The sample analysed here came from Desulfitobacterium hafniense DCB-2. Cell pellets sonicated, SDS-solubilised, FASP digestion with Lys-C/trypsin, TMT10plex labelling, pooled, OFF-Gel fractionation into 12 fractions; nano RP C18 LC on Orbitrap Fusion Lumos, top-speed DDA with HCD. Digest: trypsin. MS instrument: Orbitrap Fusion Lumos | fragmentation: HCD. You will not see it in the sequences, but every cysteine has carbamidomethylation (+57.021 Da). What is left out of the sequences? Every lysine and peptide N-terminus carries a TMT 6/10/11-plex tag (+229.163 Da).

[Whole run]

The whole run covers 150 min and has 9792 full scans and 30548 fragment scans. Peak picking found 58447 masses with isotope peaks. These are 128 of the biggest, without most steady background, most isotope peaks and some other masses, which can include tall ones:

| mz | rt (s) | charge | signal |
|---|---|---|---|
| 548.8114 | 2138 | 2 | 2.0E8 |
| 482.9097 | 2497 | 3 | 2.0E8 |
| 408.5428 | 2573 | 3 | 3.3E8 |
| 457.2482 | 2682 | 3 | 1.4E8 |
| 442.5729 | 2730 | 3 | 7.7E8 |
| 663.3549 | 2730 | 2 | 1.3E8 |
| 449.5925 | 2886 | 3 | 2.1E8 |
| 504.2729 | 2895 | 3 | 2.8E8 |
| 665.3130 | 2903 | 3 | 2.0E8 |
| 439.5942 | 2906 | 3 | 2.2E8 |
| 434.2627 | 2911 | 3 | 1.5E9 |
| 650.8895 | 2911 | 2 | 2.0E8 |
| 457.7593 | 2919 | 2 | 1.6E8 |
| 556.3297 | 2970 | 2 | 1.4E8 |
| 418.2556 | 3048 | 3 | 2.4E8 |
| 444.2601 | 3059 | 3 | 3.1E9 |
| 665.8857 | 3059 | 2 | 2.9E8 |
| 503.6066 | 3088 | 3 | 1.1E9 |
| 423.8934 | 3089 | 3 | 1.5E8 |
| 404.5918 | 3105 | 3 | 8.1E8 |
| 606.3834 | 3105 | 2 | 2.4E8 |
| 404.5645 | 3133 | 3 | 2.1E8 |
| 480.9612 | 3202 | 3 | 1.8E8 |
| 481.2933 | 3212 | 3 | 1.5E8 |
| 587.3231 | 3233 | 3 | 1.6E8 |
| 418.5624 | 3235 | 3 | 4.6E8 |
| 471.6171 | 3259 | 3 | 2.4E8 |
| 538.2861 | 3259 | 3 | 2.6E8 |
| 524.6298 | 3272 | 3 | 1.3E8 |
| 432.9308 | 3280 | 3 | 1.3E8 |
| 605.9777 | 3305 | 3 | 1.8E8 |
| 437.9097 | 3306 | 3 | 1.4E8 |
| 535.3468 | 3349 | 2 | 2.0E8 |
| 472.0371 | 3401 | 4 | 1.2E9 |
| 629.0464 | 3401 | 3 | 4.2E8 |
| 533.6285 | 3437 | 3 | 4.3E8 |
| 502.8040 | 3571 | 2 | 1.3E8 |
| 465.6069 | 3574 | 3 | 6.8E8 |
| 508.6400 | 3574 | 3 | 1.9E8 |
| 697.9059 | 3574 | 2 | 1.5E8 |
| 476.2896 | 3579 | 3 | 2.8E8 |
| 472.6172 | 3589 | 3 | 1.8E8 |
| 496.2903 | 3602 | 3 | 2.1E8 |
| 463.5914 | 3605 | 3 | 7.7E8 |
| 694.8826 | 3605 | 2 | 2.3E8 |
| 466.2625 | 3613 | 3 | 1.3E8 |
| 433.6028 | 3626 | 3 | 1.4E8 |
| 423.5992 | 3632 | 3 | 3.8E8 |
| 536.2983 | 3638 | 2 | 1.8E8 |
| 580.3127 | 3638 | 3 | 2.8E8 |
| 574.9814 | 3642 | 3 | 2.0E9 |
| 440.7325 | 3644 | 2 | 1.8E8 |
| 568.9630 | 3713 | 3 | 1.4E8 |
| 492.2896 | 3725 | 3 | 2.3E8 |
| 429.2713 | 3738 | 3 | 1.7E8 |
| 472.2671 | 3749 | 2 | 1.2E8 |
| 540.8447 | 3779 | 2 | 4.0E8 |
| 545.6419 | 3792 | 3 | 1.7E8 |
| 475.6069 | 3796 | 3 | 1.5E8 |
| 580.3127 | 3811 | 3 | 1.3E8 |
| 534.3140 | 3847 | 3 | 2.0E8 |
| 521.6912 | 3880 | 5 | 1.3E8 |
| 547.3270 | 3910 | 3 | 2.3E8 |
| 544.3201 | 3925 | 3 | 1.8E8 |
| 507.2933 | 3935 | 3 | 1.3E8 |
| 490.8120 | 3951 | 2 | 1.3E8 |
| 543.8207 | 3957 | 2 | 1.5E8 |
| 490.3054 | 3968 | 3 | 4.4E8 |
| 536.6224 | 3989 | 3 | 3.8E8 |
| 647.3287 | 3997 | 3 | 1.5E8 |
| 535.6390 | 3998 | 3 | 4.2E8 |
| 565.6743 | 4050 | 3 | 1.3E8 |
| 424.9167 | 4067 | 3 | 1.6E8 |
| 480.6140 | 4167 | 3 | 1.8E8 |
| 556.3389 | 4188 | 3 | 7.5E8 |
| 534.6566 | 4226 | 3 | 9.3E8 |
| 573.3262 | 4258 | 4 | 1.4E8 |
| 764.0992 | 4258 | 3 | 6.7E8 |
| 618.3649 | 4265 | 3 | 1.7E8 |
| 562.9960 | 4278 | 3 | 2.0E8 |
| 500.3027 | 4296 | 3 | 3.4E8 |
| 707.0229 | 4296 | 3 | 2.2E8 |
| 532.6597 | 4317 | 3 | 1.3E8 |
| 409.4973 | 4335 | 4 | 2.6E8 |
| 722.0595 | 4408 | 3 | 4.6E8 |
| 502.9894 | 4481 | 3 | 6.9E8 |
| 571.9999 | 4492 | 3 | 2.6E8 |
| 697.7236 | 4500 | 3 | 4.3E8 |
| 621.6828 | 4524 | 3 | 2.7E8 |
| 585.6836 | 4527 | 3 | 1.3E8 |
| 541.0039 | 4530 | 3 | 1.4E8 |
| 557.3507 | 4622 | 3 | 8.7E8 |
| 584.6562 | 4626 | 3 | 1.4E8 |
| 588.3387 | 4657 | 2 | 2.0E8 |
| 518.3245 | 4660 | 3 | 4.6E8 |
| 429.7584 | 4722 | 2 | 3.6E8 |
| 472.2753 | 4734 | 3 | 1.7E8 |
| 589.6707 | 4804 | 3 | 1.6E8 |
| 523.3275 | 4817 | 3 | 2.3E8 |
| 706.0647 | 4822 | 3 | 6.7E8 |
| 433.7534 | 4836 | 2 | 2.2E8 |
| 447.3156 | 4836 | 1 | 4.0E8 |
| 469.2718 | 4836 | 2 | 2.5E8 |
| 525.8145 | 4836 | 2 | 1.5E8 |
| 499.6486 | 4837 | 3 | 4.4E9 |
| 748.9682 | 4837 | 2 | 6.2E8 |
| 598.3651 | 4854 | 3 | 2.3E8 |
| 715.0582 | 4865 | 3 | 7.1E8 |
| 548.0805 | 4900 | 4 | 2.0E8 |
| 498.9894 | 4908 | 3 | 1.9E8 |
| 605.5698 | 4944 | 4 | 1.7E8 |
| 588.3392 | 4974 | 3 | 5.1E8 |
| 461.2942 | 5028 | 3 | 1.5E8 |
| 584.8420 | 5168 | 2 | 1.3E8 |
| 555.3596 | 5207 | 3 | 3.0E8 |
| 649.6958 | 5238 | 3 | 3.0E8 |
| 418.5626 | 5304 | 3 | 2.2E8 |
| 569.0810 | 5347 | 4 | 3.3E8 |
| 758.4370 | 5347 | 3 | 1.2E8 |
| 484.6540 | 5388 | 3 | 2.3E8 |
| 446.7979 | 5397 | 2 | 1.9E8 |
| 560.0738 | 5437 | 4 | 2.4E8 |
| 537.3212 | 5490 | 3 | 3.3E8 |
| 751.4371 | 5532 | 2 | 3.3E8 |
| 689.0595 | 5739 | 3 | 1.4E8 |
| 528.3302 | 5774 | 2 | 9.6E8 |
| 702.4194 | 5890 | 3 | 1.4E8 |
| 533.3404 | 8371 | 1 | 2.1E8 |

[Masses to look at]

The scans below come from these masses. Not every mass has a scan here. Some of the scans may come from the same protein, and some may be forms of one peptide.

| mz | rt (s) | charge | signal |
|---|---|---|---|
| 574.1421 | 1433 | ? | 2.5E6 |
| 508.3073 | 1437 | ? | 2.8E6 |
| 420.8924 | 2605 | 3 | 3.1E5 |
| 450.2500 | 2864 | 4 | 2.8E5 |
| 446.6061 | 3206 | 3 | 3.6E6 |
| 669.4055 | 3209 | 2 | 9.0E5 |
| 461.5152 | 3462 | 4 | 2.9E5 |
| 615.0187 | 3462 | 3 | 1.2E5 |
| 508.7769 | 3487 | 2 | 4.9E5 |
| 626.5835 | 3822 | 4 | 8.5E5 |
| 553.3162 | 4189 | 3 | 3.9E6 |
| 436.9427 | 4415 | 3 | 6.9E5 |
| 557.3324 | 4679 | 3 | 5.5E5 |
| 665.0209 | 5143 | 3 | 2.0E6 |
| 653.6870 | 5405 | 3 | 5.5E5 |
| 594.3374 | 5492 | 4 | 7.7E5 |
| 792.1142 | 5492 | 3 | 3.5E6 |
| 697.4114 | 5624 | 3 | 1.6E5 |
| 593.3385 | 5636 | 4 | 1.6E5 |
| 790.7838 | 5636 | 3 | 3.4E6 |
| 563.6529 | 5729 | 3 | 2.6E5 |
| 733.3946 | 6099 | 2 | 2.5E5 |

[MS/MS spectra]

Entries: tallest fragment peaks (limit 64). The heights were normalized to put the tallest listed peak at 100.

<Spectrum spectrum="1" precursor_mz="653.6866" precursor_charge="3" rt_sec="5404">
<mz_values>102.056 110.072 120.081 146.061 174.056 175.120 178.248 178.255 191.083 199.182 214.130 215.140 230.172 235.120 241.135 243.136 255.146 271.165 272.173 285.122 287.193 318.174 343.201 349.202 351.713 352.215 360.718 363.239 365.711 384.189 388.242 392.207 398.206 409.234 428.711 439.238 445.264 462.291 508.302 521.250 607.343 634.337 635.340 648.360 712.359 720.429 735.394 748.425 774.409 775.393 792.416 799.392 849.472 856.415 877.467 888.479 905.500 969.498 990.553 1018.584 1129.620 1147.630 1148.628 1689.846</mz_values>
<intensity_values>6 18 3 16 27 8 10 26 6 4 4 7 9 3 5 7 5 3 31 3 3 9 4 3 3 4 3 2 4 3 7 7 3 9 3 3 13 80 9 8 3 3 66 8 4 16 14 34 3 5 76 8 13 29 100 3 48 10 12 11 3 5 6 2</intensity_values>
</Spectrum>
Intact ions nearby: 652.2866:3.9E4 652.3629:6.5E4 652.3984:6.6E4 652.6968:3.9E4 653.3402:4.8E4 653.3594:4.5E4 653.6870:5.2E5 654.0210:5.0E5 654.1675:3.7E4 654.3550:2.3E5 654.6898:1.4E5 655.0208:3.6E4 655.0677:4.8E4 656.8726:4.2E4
Peak annotations: 102.056 = imm. E, 110.072 = imm. H, 175.120 = y1, 215.140 = internal IE-CO, 230.172 = tag ion, 235.120 = internal HP, 243.136 = internal IE, 255.146 = y2-NH3, 272.173 = y2, 287.193 = b1, 388.242 = b2, 392.207 = y3-NH3, 409.234 = y3, 428.711 = y8^2+, 445.264 = b3, 508.302 = y4, 607.343 = a4, 635.340 = b4, 648.360 = y6-CH4SO, 712.359 = y6, 720.429 = a5, 735.394 = y7-CH4SO, 748.425 = b5, 792.416 = y8-CH4SO, 799.392 = y7, 849.472 = a6, 856.415 = y8, 877.467 = b6, 905.500 = y9-CH4SO, 969.498 = y9, 990.553 = b7, 1018.584 = y10-CH4SO, 1147.630 = y11-CH4SO, 1148.628 = y11-CH4SO isotope
Putative peptide: GTGW(kyn)IEILGSGM(ox)VHPR
Posterior probability: 90%
From: Phenylalanine--tRNA ligase alpha subunit (pheS, B8G0L8)

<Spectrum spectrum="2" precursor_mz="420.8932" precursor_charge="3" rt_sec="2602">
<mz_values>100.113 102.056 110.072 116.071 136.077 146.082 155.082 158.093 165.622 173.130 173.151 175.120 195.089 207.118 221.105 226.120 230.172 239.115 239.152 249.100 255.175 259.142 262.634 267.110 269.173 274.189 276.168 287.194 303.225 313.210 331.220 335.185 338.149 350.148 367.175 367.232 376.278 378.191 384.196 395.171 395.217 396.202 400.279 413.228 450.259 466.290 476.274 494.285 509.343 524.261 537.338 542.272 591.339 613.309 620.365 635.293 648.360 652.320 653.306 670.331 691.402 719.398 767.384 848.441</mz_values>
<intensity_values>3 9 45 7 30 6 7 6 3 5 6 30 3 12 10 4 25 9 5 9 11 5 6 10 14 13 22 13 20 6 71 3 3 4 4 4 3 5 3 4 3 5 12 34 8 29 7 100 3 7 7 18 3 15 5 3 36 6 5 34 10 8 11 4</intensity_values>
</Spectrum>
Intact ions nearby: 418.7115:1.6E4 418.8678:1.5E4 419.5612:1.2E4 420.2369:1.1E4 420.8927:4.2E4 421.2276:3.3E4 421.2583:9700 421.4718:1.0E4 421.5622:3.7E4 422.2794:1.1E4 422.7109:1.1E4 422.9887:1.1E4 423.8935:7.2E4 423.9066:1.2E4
Peak annotations: 102.056 = imm. E, 110.072 = imm. H, 136.077 = imm. Y, 155.082 = internal PG, 158.093 = y1-NH3, 175.120 = y1, 207.118 = y3^2+, 221.105 = internal HT-H2O, 226.120 = internal PGA, 230.172 = tag ion, 239.115 = internal HT, 249.100 = internal EH-H2O, 259.142 = y2-NH3, 262.634 = y4-H2O^2+, 267.110 = internal EH, 276.168 = y2, 303.225 = a1, 331.220 = b1, 338.149 = internal AEH, 384.196 = y7^2+, 395.171 = internal GAEH, 395.217 = y3-H2O, 396.202 = y3-NH3, 413.228 = y3, 466.290 = a2, 476.274 = b2-H2O, 494.285 = b2, 524.261 = y4-H2O, 542.272 = y4, 591.339 = b3, 613.309 = y5, 620.365 = a4, 648.360 = b4, 652.320 = y6-H2O, 653.306 = y6-NH3, 670.331 = y6, 691.402 = a5, 719.398 = b5, 767.384 = y7, 848.441 = b6
Putative peptide: TYPGAEHTR
Posterior probability: 99%
From: Metal dependent phosphohydrolase (Dhaf_4439, B8FVP2)

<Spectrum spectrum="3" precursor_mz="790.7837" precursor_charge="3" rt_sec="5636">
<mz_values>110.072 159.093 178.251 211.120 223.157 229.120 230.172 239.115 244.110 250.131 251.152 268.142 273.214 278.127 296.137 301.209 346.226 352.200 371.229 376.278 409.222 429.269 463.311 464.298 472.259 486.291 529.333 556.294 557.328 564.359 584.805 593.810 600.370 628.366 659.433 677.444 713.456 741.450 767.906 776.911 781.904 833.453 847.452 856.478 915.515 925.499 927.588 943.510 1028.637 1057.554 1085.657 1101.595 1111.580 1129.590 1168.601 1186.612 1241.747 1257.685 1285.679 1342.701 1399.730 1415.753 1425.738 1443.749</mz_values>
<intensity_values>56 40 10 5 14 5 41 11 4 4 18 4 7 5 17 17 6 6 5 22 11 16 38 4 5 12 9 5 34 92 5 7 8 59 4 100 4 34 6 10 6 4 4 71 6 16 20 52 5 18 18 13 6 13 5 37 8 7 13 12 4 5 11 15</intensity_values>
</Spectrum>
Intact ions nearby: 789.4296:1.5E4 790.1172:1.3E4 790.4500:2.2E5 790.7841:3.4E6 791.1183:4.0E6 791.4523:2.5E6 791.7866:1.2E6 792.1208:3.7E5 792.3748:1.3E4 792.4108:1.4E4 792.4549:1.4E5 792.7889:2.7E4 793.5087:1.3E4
Peak annotations: 110.072 = imm. H, 159.093 = imm. W, 211.120 = internal TH-CO, 223.157 = y2-H2O^2+, 229.120 = internal ID, 230.172 = tag ion, 239.115 = internal TH, 244.110 = internal WG, 251.152 = internal HL, 273.214 = a1, 278.127 = internal GTH-H2O, 296.137 = internal GTH, 301.209 = b1, 352.200 = internal THL, 376.278 = y1, 409.222 = internal GTHL, 429.269 = b2, 463.311 = y2, 464.298 = y6^2+, 486.291 = b3, 529.333 = a4, 557.328 = b4, 564.359 = y3, 600.370 = a5, 628.366 = b5, 659.433 = y4-H2O, 677.444 = y4, 713.456 = a6, 741.450 = b6, 781.904 = b14-H2O^2+, 847.452 = b15^2+, 856.478 = b7, 915.515 = a8, 925.499 = b8-H2O, 927.588 = y6, 943.510 = b8, 1028.637 = y7, 1085.657 = y8, 1101.595 = a9, 1111.580 = b9-H2O, 1129.590 = b9, 1168.601 = b10-H2O, 1186.612 = b10, 1241.747 = y10, 1257.685 = a11, 1285.679 = b11, 1342.701 = b12, 1415.753 = a13, 1425.738 = b13-H2O, 1443.749 = b13
Putative peptide: AQGAAIDSWGVGTHLITSK
Posterior probability: 99%
From: Nicotinate phosphoribosyltransferase (Dhaf_0797, B8FWX4)

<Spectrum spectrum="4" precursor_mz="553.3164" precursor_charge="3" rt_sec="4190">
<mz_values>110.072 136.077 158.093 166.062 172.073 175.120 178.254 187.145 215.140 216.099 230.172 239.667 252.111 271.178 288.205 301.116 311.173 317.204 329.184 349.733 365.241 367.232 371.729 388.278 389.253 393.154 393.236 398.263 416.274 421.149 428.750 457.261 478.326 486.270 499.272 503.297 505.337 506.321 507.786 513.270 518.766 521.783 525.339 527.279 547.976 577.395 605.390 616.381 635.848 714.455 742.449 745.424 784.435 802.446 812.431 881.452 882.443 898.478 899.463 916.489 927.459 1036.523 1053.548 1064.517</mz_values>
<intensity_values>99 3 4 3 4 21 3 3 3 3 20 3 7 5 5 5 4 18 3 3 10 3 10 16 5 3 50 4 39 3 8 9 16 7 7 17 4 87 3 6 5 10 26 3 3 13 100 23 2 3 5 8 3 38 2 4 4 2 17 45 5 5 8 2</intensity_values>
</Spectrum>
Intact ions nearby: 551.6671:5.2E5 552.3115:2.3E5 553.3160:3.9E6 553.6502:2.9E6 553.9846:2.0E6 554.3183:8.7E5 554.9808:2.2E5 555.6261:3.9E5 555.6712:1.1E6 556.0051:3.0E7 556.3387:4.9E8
Peak annotations: 110.072 = imm. H, 136.077 = imm. Y, 158.093 = y1-NH3, 172.073 = internal NG, 175.120 = y1, 187.145 = internal TI-CO, 215.140 = internal TI, 216.099 = internal NT, 230.172 = tag ion, 252.111 = internal HN, 271.178 = y2-NH3, 288.205 = y2, 301.116 = internal NGE, 311.173 = internal INT-H2O, 329.184 = internal INT, 365.241 = a1, 371.729 = b4^2+, 389.253 = y3, 393.236 = b1, 428.750 = b5^2+, 457.261 = b6^2+, 478.326 = a2, 486.270 = y4-NH3, 503.297 = y4, 506.321 = b2, 513.270 = b7-NH3^2+, 518.766 = y9-NH3^2+, 521.783 = b7^2+, 527.279 = y9^2+, 577.395 = a3, 605.390 = b3, 616.381 = y5, 714.455 = a4, 742.449 = b4, 745.424 = y6, 784.435 = y7-H2O, 802.446 = y7, 898.478 = y8-H2O, 899.463 = y8-NH3, 916.489 = y8, 1036.523 = y9-NH3, 1053.548 = y9
Putative peptide: YIVHNGEINTIR
Posterior probability: 99%
From: Glutamate synthase (Ferredoxin) (Dhaf_0946, B8FYC2)

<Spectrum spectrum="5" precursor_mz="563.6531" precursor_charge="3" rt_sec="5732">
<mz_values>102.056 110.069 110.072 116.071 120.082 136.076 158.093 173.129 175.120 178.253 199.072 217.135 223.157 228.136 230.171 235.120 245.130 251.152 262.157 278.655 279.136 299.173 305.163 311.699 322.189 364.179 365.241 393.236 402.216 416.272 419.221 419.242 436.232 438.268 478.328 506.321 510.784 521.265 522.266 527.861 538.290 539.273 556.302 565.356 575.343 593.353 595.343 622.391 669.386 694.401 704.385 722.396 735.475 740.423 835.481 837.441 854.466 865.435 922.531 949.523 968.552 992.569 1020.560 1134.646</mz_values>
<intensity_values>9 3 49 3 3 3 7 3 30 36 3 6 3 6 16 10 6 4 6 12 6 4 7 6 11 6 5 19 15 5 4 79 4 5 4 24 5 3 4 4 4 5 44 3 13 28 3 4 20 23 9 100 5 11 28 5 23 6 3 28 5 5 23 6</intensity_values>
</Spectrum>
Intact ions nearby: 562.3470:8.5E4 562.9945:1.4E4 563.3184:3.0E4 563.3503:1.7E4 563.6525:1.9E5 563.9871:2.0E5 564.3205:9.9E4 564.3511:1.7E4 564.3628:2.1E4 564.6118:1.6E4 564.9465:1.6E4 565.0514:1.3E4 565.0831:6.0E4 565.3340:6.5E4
Peak annotations: 102.056 = imm. E, 110.072 = imm. H, 120.082 = imm. F, 136.076 = imm. Y, 158.093 = y1-NH3, 175.120 = y1, 217.135 = internal PF-CO, 223.157 = internal LH-CO, 228.136 = internal IN, 230.171 = tag ion, 235.120 = internal HP, 245.130 = internal PF, 251.152 = internal LH, 278.655 = y4^2+, 299.173 = internal INA, 305.163 = y2-NH3, 322.189 = y2, 365.241 = a1, 393.236 = b1, 402.216 = y3-NH3, 419.221 = y7-NH3^2+, 419.242 = y3, 436.232 = internal NALH, 478.328 = a2, 506.321 = b2, 538.290 = y4-H2O, 539.273 = y4-NH3, 556.302 = y4, 565.356 = a3, 575.343 = b3-H2O, 593.353 = b3, 669.386 = y5, 694.401 = a4, 704.385 = b4-H2O, 722.396 = b4, 740.423 = y6, 835.481 = b5, 837.441 = y7-NH3, 854.466 = y7, 949.523 = b6, 992.569 = a7, 1020.560 = b7
Putative peptide: YLSEINALHPFR
Posterior probability: 99%
From: protein adenylyltransferase (Dhaf_1130, B8FZW6)

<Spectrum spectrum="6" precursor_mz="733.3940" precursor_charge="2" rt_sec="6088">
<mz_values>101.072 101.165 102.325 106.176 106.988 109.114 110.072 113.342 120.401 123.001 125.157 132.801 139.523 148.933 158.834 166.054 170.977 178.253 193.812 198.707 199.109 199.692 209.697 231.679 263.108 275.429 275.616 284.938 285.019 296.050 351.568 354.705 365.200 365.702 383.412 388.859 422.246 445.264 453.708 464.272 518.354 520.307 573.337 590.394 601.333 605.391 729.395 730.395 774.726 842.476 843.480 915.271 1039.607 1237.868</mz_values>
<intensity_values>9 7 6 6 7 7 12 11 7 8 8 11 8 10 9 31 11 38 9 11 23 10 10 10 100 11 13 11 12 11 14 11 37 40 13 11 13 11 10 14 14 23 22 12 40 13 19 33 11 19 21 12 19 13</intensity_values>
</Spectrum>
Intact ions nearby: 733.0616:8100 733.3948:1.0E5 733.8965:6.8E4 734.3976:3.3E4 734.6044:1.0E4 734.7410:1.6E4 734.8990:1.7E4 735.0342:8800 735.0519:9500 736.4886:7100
Peak annotations: 101.072 = imm. Q, 110.072 = imm. H, 166.054 = y1, 199.109 = y2-CH4SO, 263.108 = y2, 464.272 = b2, 573.337 = a3, 601.333 = b3, 729.395 = b4, 842.476 = b5, 843.480 = b5 isotope
Putative peptide: SFHQLLTFPM(ox)
Posterior probability: 98%
From: 1,4-alpha-glucan branching enzyme GlgB (glgB, Q24VW3)

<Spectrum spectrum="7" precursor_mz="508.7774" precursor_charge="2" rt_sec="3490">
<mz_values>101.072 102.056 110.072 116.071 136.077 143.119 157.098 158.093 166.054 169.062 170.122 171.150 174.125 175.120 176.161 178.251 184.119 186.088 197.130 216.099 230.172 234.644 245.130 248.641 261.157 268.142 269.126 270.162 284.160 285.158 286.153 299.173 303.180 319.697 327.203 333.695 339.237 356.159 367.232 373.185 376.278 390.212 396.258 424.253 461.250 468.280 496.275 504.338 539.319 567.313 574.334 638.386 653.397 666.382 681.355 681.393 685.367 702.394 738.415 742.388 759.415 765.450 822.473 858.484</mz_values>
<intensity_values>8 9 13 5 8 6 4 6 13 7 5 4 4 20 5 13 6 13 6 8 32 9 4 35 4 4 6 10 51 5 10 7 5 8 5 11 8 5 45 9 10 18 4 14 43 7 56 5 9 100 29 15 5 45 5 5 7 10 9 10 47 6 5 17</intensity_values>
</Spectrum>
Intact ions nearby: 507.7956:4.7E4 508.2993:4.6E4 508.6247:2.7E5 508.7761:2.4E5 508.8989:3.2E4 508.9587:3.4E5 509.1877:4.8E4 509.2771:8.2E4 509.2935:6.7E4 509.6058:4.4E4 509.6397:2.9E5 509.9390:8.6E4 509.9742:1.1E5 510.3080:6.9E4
Peak annotations: 102.056 = y1-CH4SO, 110.072 = imm. H, 166.054 = y1, 230.172 = tag ion, 339.237 = a1, 367.232 = b1, 653.397 = a5, 681.393 = b5, 738.415 = b6
Putative peptide: HSGGIGIM(ox)
Posterior probability: 40%
From: GCN5-related N-acetyltransferase (Dhaf_1377, B8G2B5), if the peptide is right

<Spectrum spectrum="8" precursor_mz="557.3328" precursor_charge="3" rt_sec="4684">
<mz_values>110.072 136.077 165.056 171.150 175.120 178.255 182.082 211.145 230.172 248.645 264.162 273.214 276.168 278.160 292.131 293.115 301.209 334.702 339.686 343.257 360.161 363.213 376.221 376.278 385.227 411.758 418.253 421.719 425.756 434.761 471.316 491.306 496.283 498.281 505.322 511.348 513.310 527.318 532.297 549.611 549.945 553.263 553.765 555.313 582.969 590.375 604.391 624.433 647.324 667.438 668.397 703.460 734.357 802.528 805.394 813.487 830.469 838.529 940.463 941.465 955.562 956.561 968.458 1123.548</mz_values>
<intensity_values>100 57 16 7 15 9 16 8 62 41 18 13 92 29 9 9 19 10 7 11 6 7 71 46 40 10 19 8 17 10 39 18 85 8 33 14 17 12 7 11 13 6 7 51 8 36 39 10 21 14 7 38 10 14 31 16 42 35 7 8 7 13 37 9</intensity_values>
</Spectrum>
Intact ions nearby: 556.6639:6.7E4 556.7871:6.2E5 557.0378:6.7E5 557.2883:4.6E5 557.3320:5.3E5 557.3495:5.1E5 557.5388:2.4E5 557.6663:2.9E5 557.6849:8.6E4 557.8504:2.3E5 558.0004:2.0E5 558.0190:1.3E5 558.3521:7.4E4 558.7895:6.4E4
Peak annotations: 110.072 = imm. H, 230.172 = tag ion, 343.257 = b1, 360.161 = internal PVM(diox), 376.278 = y1, 411.758 = y5-H2O^2+, 471.316 = b2, 491.306 = y2, 532.297 = b7-NH3^2+, 590.375 = y3, 667.438 = b4, 703.460 = y4, 830.469 = b5
Putative peptide: IQPVM(diox)HIVDK
Posterior probability: 90%
From: Peptidase T (pepT, B8G1J0)

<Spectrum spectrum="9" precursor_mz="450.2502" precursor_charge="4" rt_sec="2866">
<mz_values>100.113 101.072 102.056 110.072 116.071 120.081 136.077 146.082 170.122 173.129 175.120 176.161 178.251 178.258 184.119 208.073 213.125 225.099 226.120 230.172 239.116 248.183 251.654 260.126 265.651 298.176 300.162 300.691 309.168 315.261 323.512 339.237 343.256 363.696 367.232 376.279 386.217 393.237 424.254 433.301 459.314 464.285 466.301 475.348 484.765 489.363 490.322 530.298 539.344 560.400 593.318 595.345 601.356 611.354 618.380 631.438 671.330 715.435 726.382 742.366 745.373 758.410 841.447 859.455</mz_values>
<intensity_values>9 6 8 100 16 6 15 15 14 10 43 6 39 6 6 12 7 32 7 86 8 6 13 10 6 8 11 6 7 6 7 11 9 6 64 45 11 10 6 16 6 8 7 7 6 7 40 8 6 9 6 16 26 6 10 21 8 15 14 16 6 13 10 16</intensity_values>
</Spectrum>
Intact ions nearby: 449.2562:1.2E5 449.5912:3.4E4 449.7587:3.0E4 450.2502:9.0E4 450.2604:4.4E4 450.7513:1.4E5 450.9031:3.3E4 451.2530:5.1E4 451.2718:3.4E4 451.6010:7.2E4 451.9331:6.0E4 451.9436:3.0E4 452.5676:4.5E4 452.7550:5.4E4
Peak annotations: 101.072 = imm. Q, 102.056 = imm. E, 110.072 = imm. H, 136.077 = imm. Y, 184.119 = b1^2+, 225.099 = internal HS, 226.120 = internal PQ, 230.172 = tag ion, 239.116 = internal TH, 298.176 = b3^2+, 339.237 = a1, 367.232 = b1, 376.279 = y1, 433.301 = y2, 466.301 = b2, 490.322 = y3, 593.318 = y9-H2O^2+, 595.345 = b3, 601.356 = y4-NH3, 618.380 = y4, 715.435 = y5, 758.410 = b4, 841.447 = b5-H2O, 859.455 = b5
Putative peptide: HVEYTHSPQGGK
Posterior probability: 99%
From: Glutamate synthase (Ferredoxin) (Dhaf_0946, B8FYC2)

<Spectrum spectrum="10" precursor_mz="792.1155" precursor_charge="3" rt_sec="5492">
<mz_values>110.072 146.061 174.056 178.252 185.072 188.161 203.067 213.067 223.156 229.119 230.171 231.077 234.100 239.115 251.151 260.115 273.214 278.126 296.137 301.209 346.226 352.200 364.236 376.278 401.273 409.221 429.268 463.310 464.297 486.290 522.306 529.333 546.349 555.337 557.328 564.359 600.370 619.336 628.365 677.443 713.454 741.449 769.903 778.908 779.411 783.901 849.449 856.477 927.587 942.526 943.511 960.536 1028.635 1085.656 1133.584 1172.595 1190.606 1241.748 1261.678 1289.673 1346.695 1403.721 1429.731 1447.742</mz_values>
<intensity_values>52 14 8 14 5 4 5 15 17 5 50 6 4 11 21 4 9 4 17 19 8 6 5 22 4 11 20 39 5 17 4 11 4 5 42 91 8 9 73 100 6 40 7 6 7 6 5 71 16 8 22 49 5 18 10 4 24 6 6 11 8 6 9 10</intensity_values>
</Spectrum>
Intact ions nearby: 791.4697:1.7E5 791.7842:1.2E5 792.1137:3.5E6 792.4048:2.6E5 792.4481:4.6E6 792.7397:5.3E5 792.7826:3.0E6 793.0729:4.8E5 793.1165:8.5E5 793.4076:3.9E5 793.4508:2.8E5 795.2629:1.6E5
Compared with scan 3, this peptide measures about 4.00 Da heavier. Recurring here: that scan's y2, y3, y4, y6, y6^2+, y7, y8 and y10. Moved by the same mass: scan 3's b9 to 1133.584, b10 to 1190.606, b11 to 1289.673, b12 to 1346.695, b13 to 1447.742.
Peak annotations: 110.072 = imm. H, 203.067 = internal DS, 223.156 = y2-H2O^2+, 229.119 = internal ID, 230.171 = tag ion, 239.115 = internal TH, 251.151 = internal HL, 273.214 = a1, 278.126 = internal GTH-H2O, 296.137 = internal GTH, 301.209 = b1, 352.200 = internal THL, 364.236 = internal HLI, 376.278 = y1, 401.273 = a2, 409.221 = internal GTHL, 429.268 = b2, 463.310 = y2, 464.297 = y6^2+, 486.290 = b3, 529.333 = a4, 546.349 = y3-H2O, 557.328 = b4, 564.359 = y3, 600.370 = a5, 628.365 = b5, 677.443 = y4, 713.454 = a6, 741.449 = b6, 783.901 = b14-H2O^2+, 849.449 = b15^2+, 856.477 = b7, 927.587 = y6, 943.511 = b8, 1028.635 = y7, 1085.656 = y8, 1133.584 = b9, 1172.595 = b10-H2O, 1190.606 = b10, 1241.748 = y10, 1261.678 = a11, 1289.673 = b11, 1346.695 = b12, 1429.731 = b13-H2O, 1447.742 = b13
Putative peptide: AQGAAIDSW(kyn)GVGTHLITSK
Posterior probability: 90%
From: Nicotinate phosphoribosyltransferase (Dhaf_0797, B8FWX4)

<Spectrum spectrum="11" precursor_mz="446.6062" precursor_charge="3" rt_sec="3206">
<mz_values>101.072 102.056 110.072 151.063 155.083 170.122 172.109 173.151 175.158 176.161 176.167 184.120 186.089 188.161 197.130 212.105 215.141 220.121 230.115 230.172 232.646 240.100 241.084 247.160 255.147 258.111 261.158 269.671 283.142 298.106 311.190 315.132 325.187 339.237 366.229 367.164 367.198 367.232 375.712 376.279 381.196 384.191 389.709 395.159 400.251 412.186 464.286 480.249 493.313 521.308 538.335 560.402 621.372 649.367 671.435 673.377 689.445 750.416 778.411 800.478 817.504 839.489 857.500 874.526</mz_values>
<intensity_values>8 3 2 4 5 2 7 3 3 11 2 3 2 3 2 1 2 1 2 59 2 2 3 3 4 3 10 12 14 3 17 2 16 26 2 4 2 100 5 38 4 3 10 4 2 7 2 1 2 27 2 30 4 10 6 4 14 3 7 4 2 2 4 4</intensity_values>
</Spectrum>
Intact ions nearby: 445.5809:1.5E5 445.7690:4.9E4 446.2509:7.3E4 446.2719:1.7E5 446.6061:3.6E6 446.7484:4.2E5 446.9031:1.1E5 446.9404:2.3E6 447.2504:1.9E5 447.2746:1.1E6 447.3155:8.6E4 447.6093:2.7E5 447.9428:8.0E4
Peak annotations: 101.072 = imm. Q, 102.056 = imm. E, 110.072 = imm. H, 155.083 = internal PG, 184.120 = b1^2+, 186.089 = internal GQ, 230.115 = internal QE-CO, 230.172 = tag ion, 232.646 = b2^2+, 240.100 = internal QE-H2O, 258.111 = internal QE, 261.158 = b3^2+, 283.142 = internal PGQ, 315.132 = internal GQE, 325.187 = b4^2+, 339.237 = a1, 367.232 = b1, 376.279 = y1, 381.196 = b5-NH3^2+, 389.709 = b5^2+, 400.251 = y5-H2O^2+, 412.186 = internal PGQE, 464.286 = b2, 493.313 = a3, 521.308 = b3, 560.402 = y3, 621.372 = a4, 649.367 = b4, 671.435 = y4-H2O, 689.445 = y4, 750.416 = a5, 778.411 = b5, 800.478 = y5-NH3, 817.504 = y5, 857.500 = y6-NH3, 874.526 = y6
Putative peptide: HPGQELAK
Posterior probability: 99%
From: ABC transporter related (Dhaf_0043, B8FY07)

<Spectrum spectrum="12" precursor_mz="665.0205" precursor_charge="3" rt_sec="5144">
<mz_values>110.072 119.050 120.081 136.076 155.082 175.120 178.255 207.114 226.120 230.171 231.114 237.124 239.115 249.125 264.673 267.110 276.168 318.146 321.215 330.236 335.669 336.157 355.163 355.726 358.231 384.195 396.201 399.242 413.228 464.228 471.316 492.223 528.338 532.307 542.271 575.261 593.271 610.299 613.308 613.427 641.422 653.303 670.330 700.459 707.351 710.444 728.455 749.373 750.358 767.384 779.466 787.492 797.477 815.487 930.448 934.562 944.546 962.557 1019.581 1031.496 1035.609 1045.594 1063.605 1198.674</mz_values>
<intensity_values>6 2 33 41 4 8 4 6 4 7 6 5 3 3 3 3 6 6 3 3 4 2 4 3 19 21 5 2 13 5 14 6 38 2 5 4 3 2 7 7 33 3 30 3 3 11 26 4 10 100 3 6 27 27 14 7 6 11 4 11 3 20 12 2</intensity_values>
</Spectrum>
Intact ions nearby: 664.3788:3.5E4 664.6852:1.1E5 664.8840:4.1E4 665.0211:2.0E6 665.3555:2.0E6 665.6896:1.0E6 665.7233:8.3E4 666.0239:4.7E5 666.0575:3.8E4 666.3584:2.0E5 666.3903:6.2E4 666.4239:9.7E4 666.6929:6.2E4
Compared with scan 2, the neutral mass is about 732.38 Da heavier. Recurring here: scan 2's y1, y2, y3, y4, y5, y6, y7 and y7^2+. Shifted by that mass: scan 2's b1 to 1063.605 (b8 here).
Peak annotations: 110.072 = imm. H, 120.081 = imm. F, 136.076 = imm. Y, 155.082 = internal PG, 175.120 = y1, 226.120 = internal PGA, 230.171 = tag ion, 231.114 = internal FT-H2O, 239.115 = internal HT, 249.125 = internal FT, 267.110 = internal EH, 276.168 = y2, 318.146 = internal YPG, 330.236 = a1, 335.669 = y6^2+, 336.157 = internal SFT, 355.163 = internal PGAE, 358.231 = b1, 384.195 = y7^2+, 396.201 = y3-NH3, 413.228 = y3, 471.316 = b2, 492.223 = internal PGAEH, 528.338 = b3, 542.271 = y4, 593.271 = internal PGAEHT, 613.308 = y5, 613.427 = a4, 641.422 = b4, 653.303 = y6-NH3, 670.330 = y6, 700.459 = a5, 710.444 = b5-H2O, 728.455 = b5, 749.373 = y7-H2O, 750.358 = y7-NH3, 767.384 = y7, 787.492 = a6, 797.477 = b6-H2O, 815.487 = b6, 930.448 = y8, 934.562 = a7, 944.546 = b7-H2O, 962.557 = b7, 1031.496 = y9, 1035.609 = a8, 1045.594 = b8-H2O, 1063.605 = b8
Putative peptide: QLGLSSFTYPGAEHTR
Posterior probability: 99%
From: Metal dependent phosphohydrolase (Dhaf_4439, B8FVP2)

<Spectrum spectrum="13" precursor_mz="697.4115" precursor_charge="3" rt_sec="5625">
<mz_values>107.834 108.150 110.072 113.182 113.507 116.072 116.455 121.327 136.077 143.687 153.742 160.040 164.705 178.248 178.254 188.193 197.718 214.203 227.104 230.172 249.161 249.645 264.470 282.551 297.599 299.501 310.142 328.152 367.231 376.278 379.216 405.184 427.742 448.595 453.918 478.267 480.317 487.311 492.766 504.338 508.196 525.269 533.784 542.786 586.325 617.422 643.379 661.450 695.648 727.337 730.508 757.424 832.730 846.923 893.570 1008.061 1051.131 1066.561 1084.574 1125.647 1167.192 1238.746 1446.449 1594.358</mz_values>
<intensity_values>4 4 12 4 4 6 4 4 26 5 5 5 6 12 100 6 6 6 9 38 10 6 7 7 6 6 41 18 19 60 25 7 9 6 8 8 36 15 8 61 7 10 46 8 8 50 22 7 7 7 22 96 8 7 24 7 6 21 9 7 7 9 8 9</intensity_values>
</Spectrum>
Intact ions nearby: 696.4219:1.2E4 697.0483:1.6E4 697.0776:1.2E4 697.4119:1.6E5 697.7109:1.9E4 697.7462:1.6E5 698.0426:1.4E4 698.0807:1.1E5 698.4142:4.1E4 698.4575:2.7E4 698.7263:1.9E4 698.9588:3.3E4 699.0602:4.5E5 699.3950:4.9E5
Peak annotations: 110.072 = imm. H, 136.077 = imm. Y, 227.104 = internal PE, 230.172 = tag ion, 310.142 = internal PET-H2O, 328.152 = internal PET, 367.231 = b1, 376.278 = y1, 379.216 = b4^2+, 427.742 = b5^2+, 480.317 = b2, 487.311 = y2-NH3, 504.338 = y2, 533.784 = b7-H2O^2+, 542.786 = b7^2+, 617.422 = y3, 643.379 = b3, 730.508 = y4, 757.424 = b4, 893.570 = y5, 1066.561 = b7-H2O, 1084.574 = b7
Putative peptide: HLYNPETIYLIQK
Posterior probability: 99%
From: Glutamate synthase (Ferredoxin) (Dhaf_0946, B8FYC2)

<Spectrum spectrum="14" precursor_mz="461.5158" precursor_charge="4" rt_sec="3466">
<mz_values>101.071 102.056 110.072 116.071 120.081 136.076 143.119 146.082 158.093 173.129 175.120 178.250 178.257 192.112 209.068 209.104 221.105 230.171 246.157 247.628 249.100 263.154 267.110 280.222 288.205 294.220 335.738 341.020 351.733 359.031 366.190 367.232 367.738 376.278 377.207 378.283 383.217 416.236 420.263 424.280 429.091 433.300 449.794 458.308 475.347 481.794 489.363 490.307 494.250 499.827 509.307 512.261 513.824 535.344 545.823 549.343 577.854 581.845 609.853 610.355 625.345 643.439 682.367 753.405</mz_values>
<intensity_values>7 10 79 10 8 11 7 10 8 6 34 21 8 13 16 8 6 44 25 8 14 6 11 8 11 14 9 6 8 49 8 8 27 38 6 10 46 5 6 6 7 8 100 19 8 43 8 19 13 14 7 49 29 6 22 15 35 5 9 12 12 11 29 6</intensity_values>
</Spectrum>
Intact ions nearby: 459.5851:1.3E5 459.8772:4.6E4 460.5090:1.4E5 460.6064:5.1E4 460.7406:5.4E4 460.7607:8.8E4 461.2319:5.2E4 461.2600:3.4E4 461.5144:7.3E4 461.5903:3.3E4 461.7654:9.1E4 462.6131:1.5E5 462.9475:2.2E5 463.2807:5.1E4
Peak annotations: 101.071 = imm. Q, 102.056 = imm. E, 110.072 = imm. H, 158.093 = y1-NH3, 175.120 = y1, 192.112 = y3^2+, 209.104 = internal HA, 230.171 = tag ion, 246.157 = y2, 247.628 = y4-H2O^2+, 249.100 = internal EH-H2O, 267.110 = internal EH, 294.220 = b1^2+, 366.190 = y3-NH3, 367.738 = b2^2+, 377.207 = y7^2+, 383.217 = y3, 424.280 = b3^2+, 481.794 = b4^2+, 494.250 = y4-H2O, 512.261 = y4, 545.823 = b5^2+, 609.853 = b7^2+, 610.355 = b7^2+ isotope, 625.345 = y5, 682.367 = y6, 753.405 = y7
Putative peptide: KM(ox)LDQAGLEHAR
Posterior probability: 99%
From: Nicotinate phosphoribosyltransferase (Dhaf_0797, B8FWX4)

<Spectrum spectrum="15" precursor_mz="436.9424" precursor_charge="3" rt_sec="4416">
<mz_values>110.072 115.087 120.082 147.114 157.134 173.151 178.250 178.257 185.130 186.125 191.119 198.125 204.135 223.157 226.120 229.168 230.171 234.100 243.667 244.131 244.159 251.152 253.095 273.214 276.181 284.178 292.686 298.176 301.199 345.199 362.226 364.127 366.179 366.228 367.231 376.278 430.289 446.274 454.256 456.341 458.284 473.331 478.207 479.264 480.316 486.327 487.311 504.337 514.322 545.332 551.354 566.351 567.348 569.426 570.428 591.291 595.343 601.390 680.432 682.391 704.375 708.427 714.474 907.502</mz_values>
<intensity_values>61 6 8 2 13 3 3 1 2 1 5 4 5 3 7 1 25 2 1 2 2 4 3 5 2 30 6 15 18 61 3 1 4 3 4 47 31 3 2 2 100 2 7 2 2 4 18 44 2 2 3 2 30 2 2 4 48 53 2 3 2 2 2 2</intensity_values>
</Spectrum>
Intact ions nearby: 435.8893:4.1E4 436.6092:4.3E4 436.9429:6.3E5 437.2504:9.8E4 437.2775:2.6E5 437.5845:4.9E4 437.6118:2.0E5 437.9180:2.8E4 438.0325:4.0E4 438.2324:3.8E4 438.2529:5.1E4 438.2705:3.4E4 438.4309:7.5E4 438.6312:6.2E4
Peak annotations: 110.072 = imm. H, 198.125 = internal PQ-CO, 223.157 = internal LH-CO, 226.120 = internal PQ, 230.171 = tag ion, 244.159 = y2-NH3^2+, 251.152 = internal LH, 292.686 = y3-NH3^2+, 298.176 = b3^2+, 301.199 = y3^2+, 345.199 = b1, 376.278 = y1, 430.289 = a2, 458.284 = b2, 486.327 = y2-H2O, 487.311 = y2-NH3, 504.337 = y2, 567.348 = a3, 595.343 = b3, 601.390 = y3, 680.432 = a4, 708.427 = b4, 714.474 = y4
Putative peptide: DLHLPQK
Posterior probability: 99%
From: 2-isopropylmalate synthase (Dhaf_2055, B8FRV4)

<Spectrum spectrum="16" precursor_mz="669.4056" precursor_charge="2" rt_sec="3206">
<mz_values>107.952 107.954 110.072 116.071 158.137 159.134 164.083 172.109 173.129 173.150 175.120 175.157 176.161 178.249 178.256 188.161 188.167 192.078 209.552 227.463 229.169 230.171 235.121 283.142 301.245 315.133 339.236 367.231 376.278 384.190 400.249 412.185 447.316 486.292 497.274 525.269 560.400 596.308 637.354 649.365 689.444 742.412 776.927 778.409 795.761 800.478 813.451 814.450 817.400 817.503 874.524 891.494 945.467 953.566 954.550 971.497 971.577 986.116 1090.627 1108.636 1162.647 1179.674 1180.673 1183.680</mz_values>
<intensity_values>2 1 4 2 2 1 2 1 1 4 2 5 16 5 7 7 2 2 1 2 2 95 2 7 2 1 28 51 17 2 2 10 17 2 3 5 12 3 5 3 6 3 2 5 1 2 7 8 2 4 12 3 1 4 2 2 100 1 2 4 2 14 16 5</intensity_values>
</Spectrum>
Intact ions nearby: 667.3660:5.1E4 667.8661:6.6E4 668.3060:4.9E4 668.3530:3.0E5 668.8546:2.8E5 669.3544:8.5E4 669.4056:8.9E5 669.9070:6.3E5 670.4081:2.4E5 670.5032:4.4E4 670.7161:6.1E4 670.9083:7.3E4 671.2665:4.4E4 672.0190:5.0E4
Same neutral mass as scan 11, in a different charge state and at about the same time. Recurring here: that scan's b1, b4, b5, y1, y3, y4, y5 and y6.
Peak annotations: 110.072 = imm. H, 230.171 = tag ion, 283.142 = internal PGQ, 315.133 = internal GQE, 339.236 = a1, 367.231 = b1, 376.278 = y1, 400.249 = y5-H2O^2+, 412.185 = internal PGQE, 447.316 = y2, 486.292 = y7^2+, 525.269 = internal PGQEL, 560.400 = y3, 596.308 = internal PGQELA, 649.365 = b4, 689.444 = y4, 778.409 = b5, 800.478 = y5-NH3, 817.503 = y5, 874.524 = y6, 891.494 = b6, 953.566 = y7-H2O, 954.550 = y7-NH3, 971.577 = y7
Putative peptide: HPGQELAK
Posterior probability: 99%
From: ABC transporter related (Dhaf_0043, B8FY07)

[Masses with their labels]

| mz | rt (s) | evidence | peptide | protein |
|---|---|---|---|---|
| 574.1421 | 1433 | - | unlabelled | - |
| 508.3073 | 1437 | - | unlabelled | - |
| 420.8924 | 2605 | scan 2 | TYPGAEHTR | Metal dependent phosphohydrolase (B8FVP2) |
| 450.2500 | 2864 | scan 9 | HVEYTHSPQGGK | Glutamate synthase (Ferredoxin) (B8FYC2) |
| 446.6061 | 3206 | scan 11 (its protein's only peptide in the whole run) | HPGQELAK | ABC transporter related (B8FY07) (rests on one peptide) |
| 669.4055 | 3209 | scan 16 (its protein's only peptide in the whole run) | HPGQELAK | ABC transporter related (B8FY07) (rests on one peptide) |
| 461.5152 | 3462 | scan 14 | KM(ox)LDQAGLEHAR | Nicotinate phosphoribosyltransferase (B8FWX4) |
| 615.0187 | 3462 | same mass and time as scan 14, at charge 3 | KM(ox)LDQAGLEHAR | Nicotinate phosphoribosyltransferase (B8FWX4) |
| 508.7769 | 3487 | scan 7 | HSGGIGIM(ox) (only a guess) | GCN5-related N-acetyltransferase (B8G2B5), if the peptide is right |
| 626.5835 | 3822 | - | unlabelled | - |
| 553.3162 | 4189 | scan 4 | YIVHNGEINTIR | Glutamate synthase (Ferredoxin) (B8FYC2) |
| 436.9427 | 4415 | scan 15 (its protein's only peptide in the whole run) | DLHLPQK | 2-isopropylmalate synthase (B8FRV4) (rests on one peptide) |
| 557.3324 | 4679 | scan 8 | IQPVM(diox)HIVDK | pepT |
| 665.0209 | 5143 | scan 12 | QLGLSSFTYPGAEHTR | Metal dependent phosphohydrolase (B8FVP2) |
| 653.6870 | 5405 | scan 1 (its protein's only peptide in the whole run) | GTGW(kyn)IEILGSGM(ox)VHPR | pheS (rests on one peptide) |
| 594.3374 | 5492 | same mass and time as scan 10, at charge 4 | AQGAAIDSW(kyn)GVGTHLITSK | Nicotinate phosphoribosyltransferase (B8FWX4) |
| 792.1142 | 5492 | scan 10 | AQGAAIDSW(kyn)GVGTHLITSK | Nicotinate phosphoribosyltransferase (B8FWX4) |
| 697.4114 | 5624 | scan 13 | HLYNPETIYLIQK | Glutamate synthase (Ferredoxin) (B8FYC2) |
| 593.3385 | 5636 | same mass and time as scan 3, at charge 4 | AQGAAIDSWGVGTHLITSK | Nicotinate phosphoribosyltransferase (B8FWX4) |
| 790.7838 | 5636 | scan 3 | AQGAAIDSWGVGTHLITSK | Nicotinate phosphoribosyltransferase (B8FWX4) |
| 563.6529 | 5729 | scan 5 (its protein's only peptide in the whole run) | YLSEINALHPFR | protein adenylyltransferase (B8FZW6) (rests on one peptide) |
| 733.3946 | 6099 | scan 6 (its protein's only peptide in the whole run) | SFHQLLTFPM(ox) | glgB (rests on one peptide) |

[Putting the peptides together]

- Scans 2 and 12: 2 peptides of Metal dependent phosphohydrolase (Dhaf_4439, B8FVP2). These scans cover residues 39-54 of its 430 residues.
- Scans 3, 10 and 14: 2 peptides of Nicotinate phosphoribosyltransferase (Dhaf_0797, B8FWX4). These scans cover residues 273-284 and 301-319 of its 485 residues.
- Scans 4, 9 and 13: 3 peptides of Glutamate synthase (Ferredoxin) (Dhaf_0946, B8FYC2). These scans cover residues 252-263, 828-840 and 1472-1483 of its 1539 residues.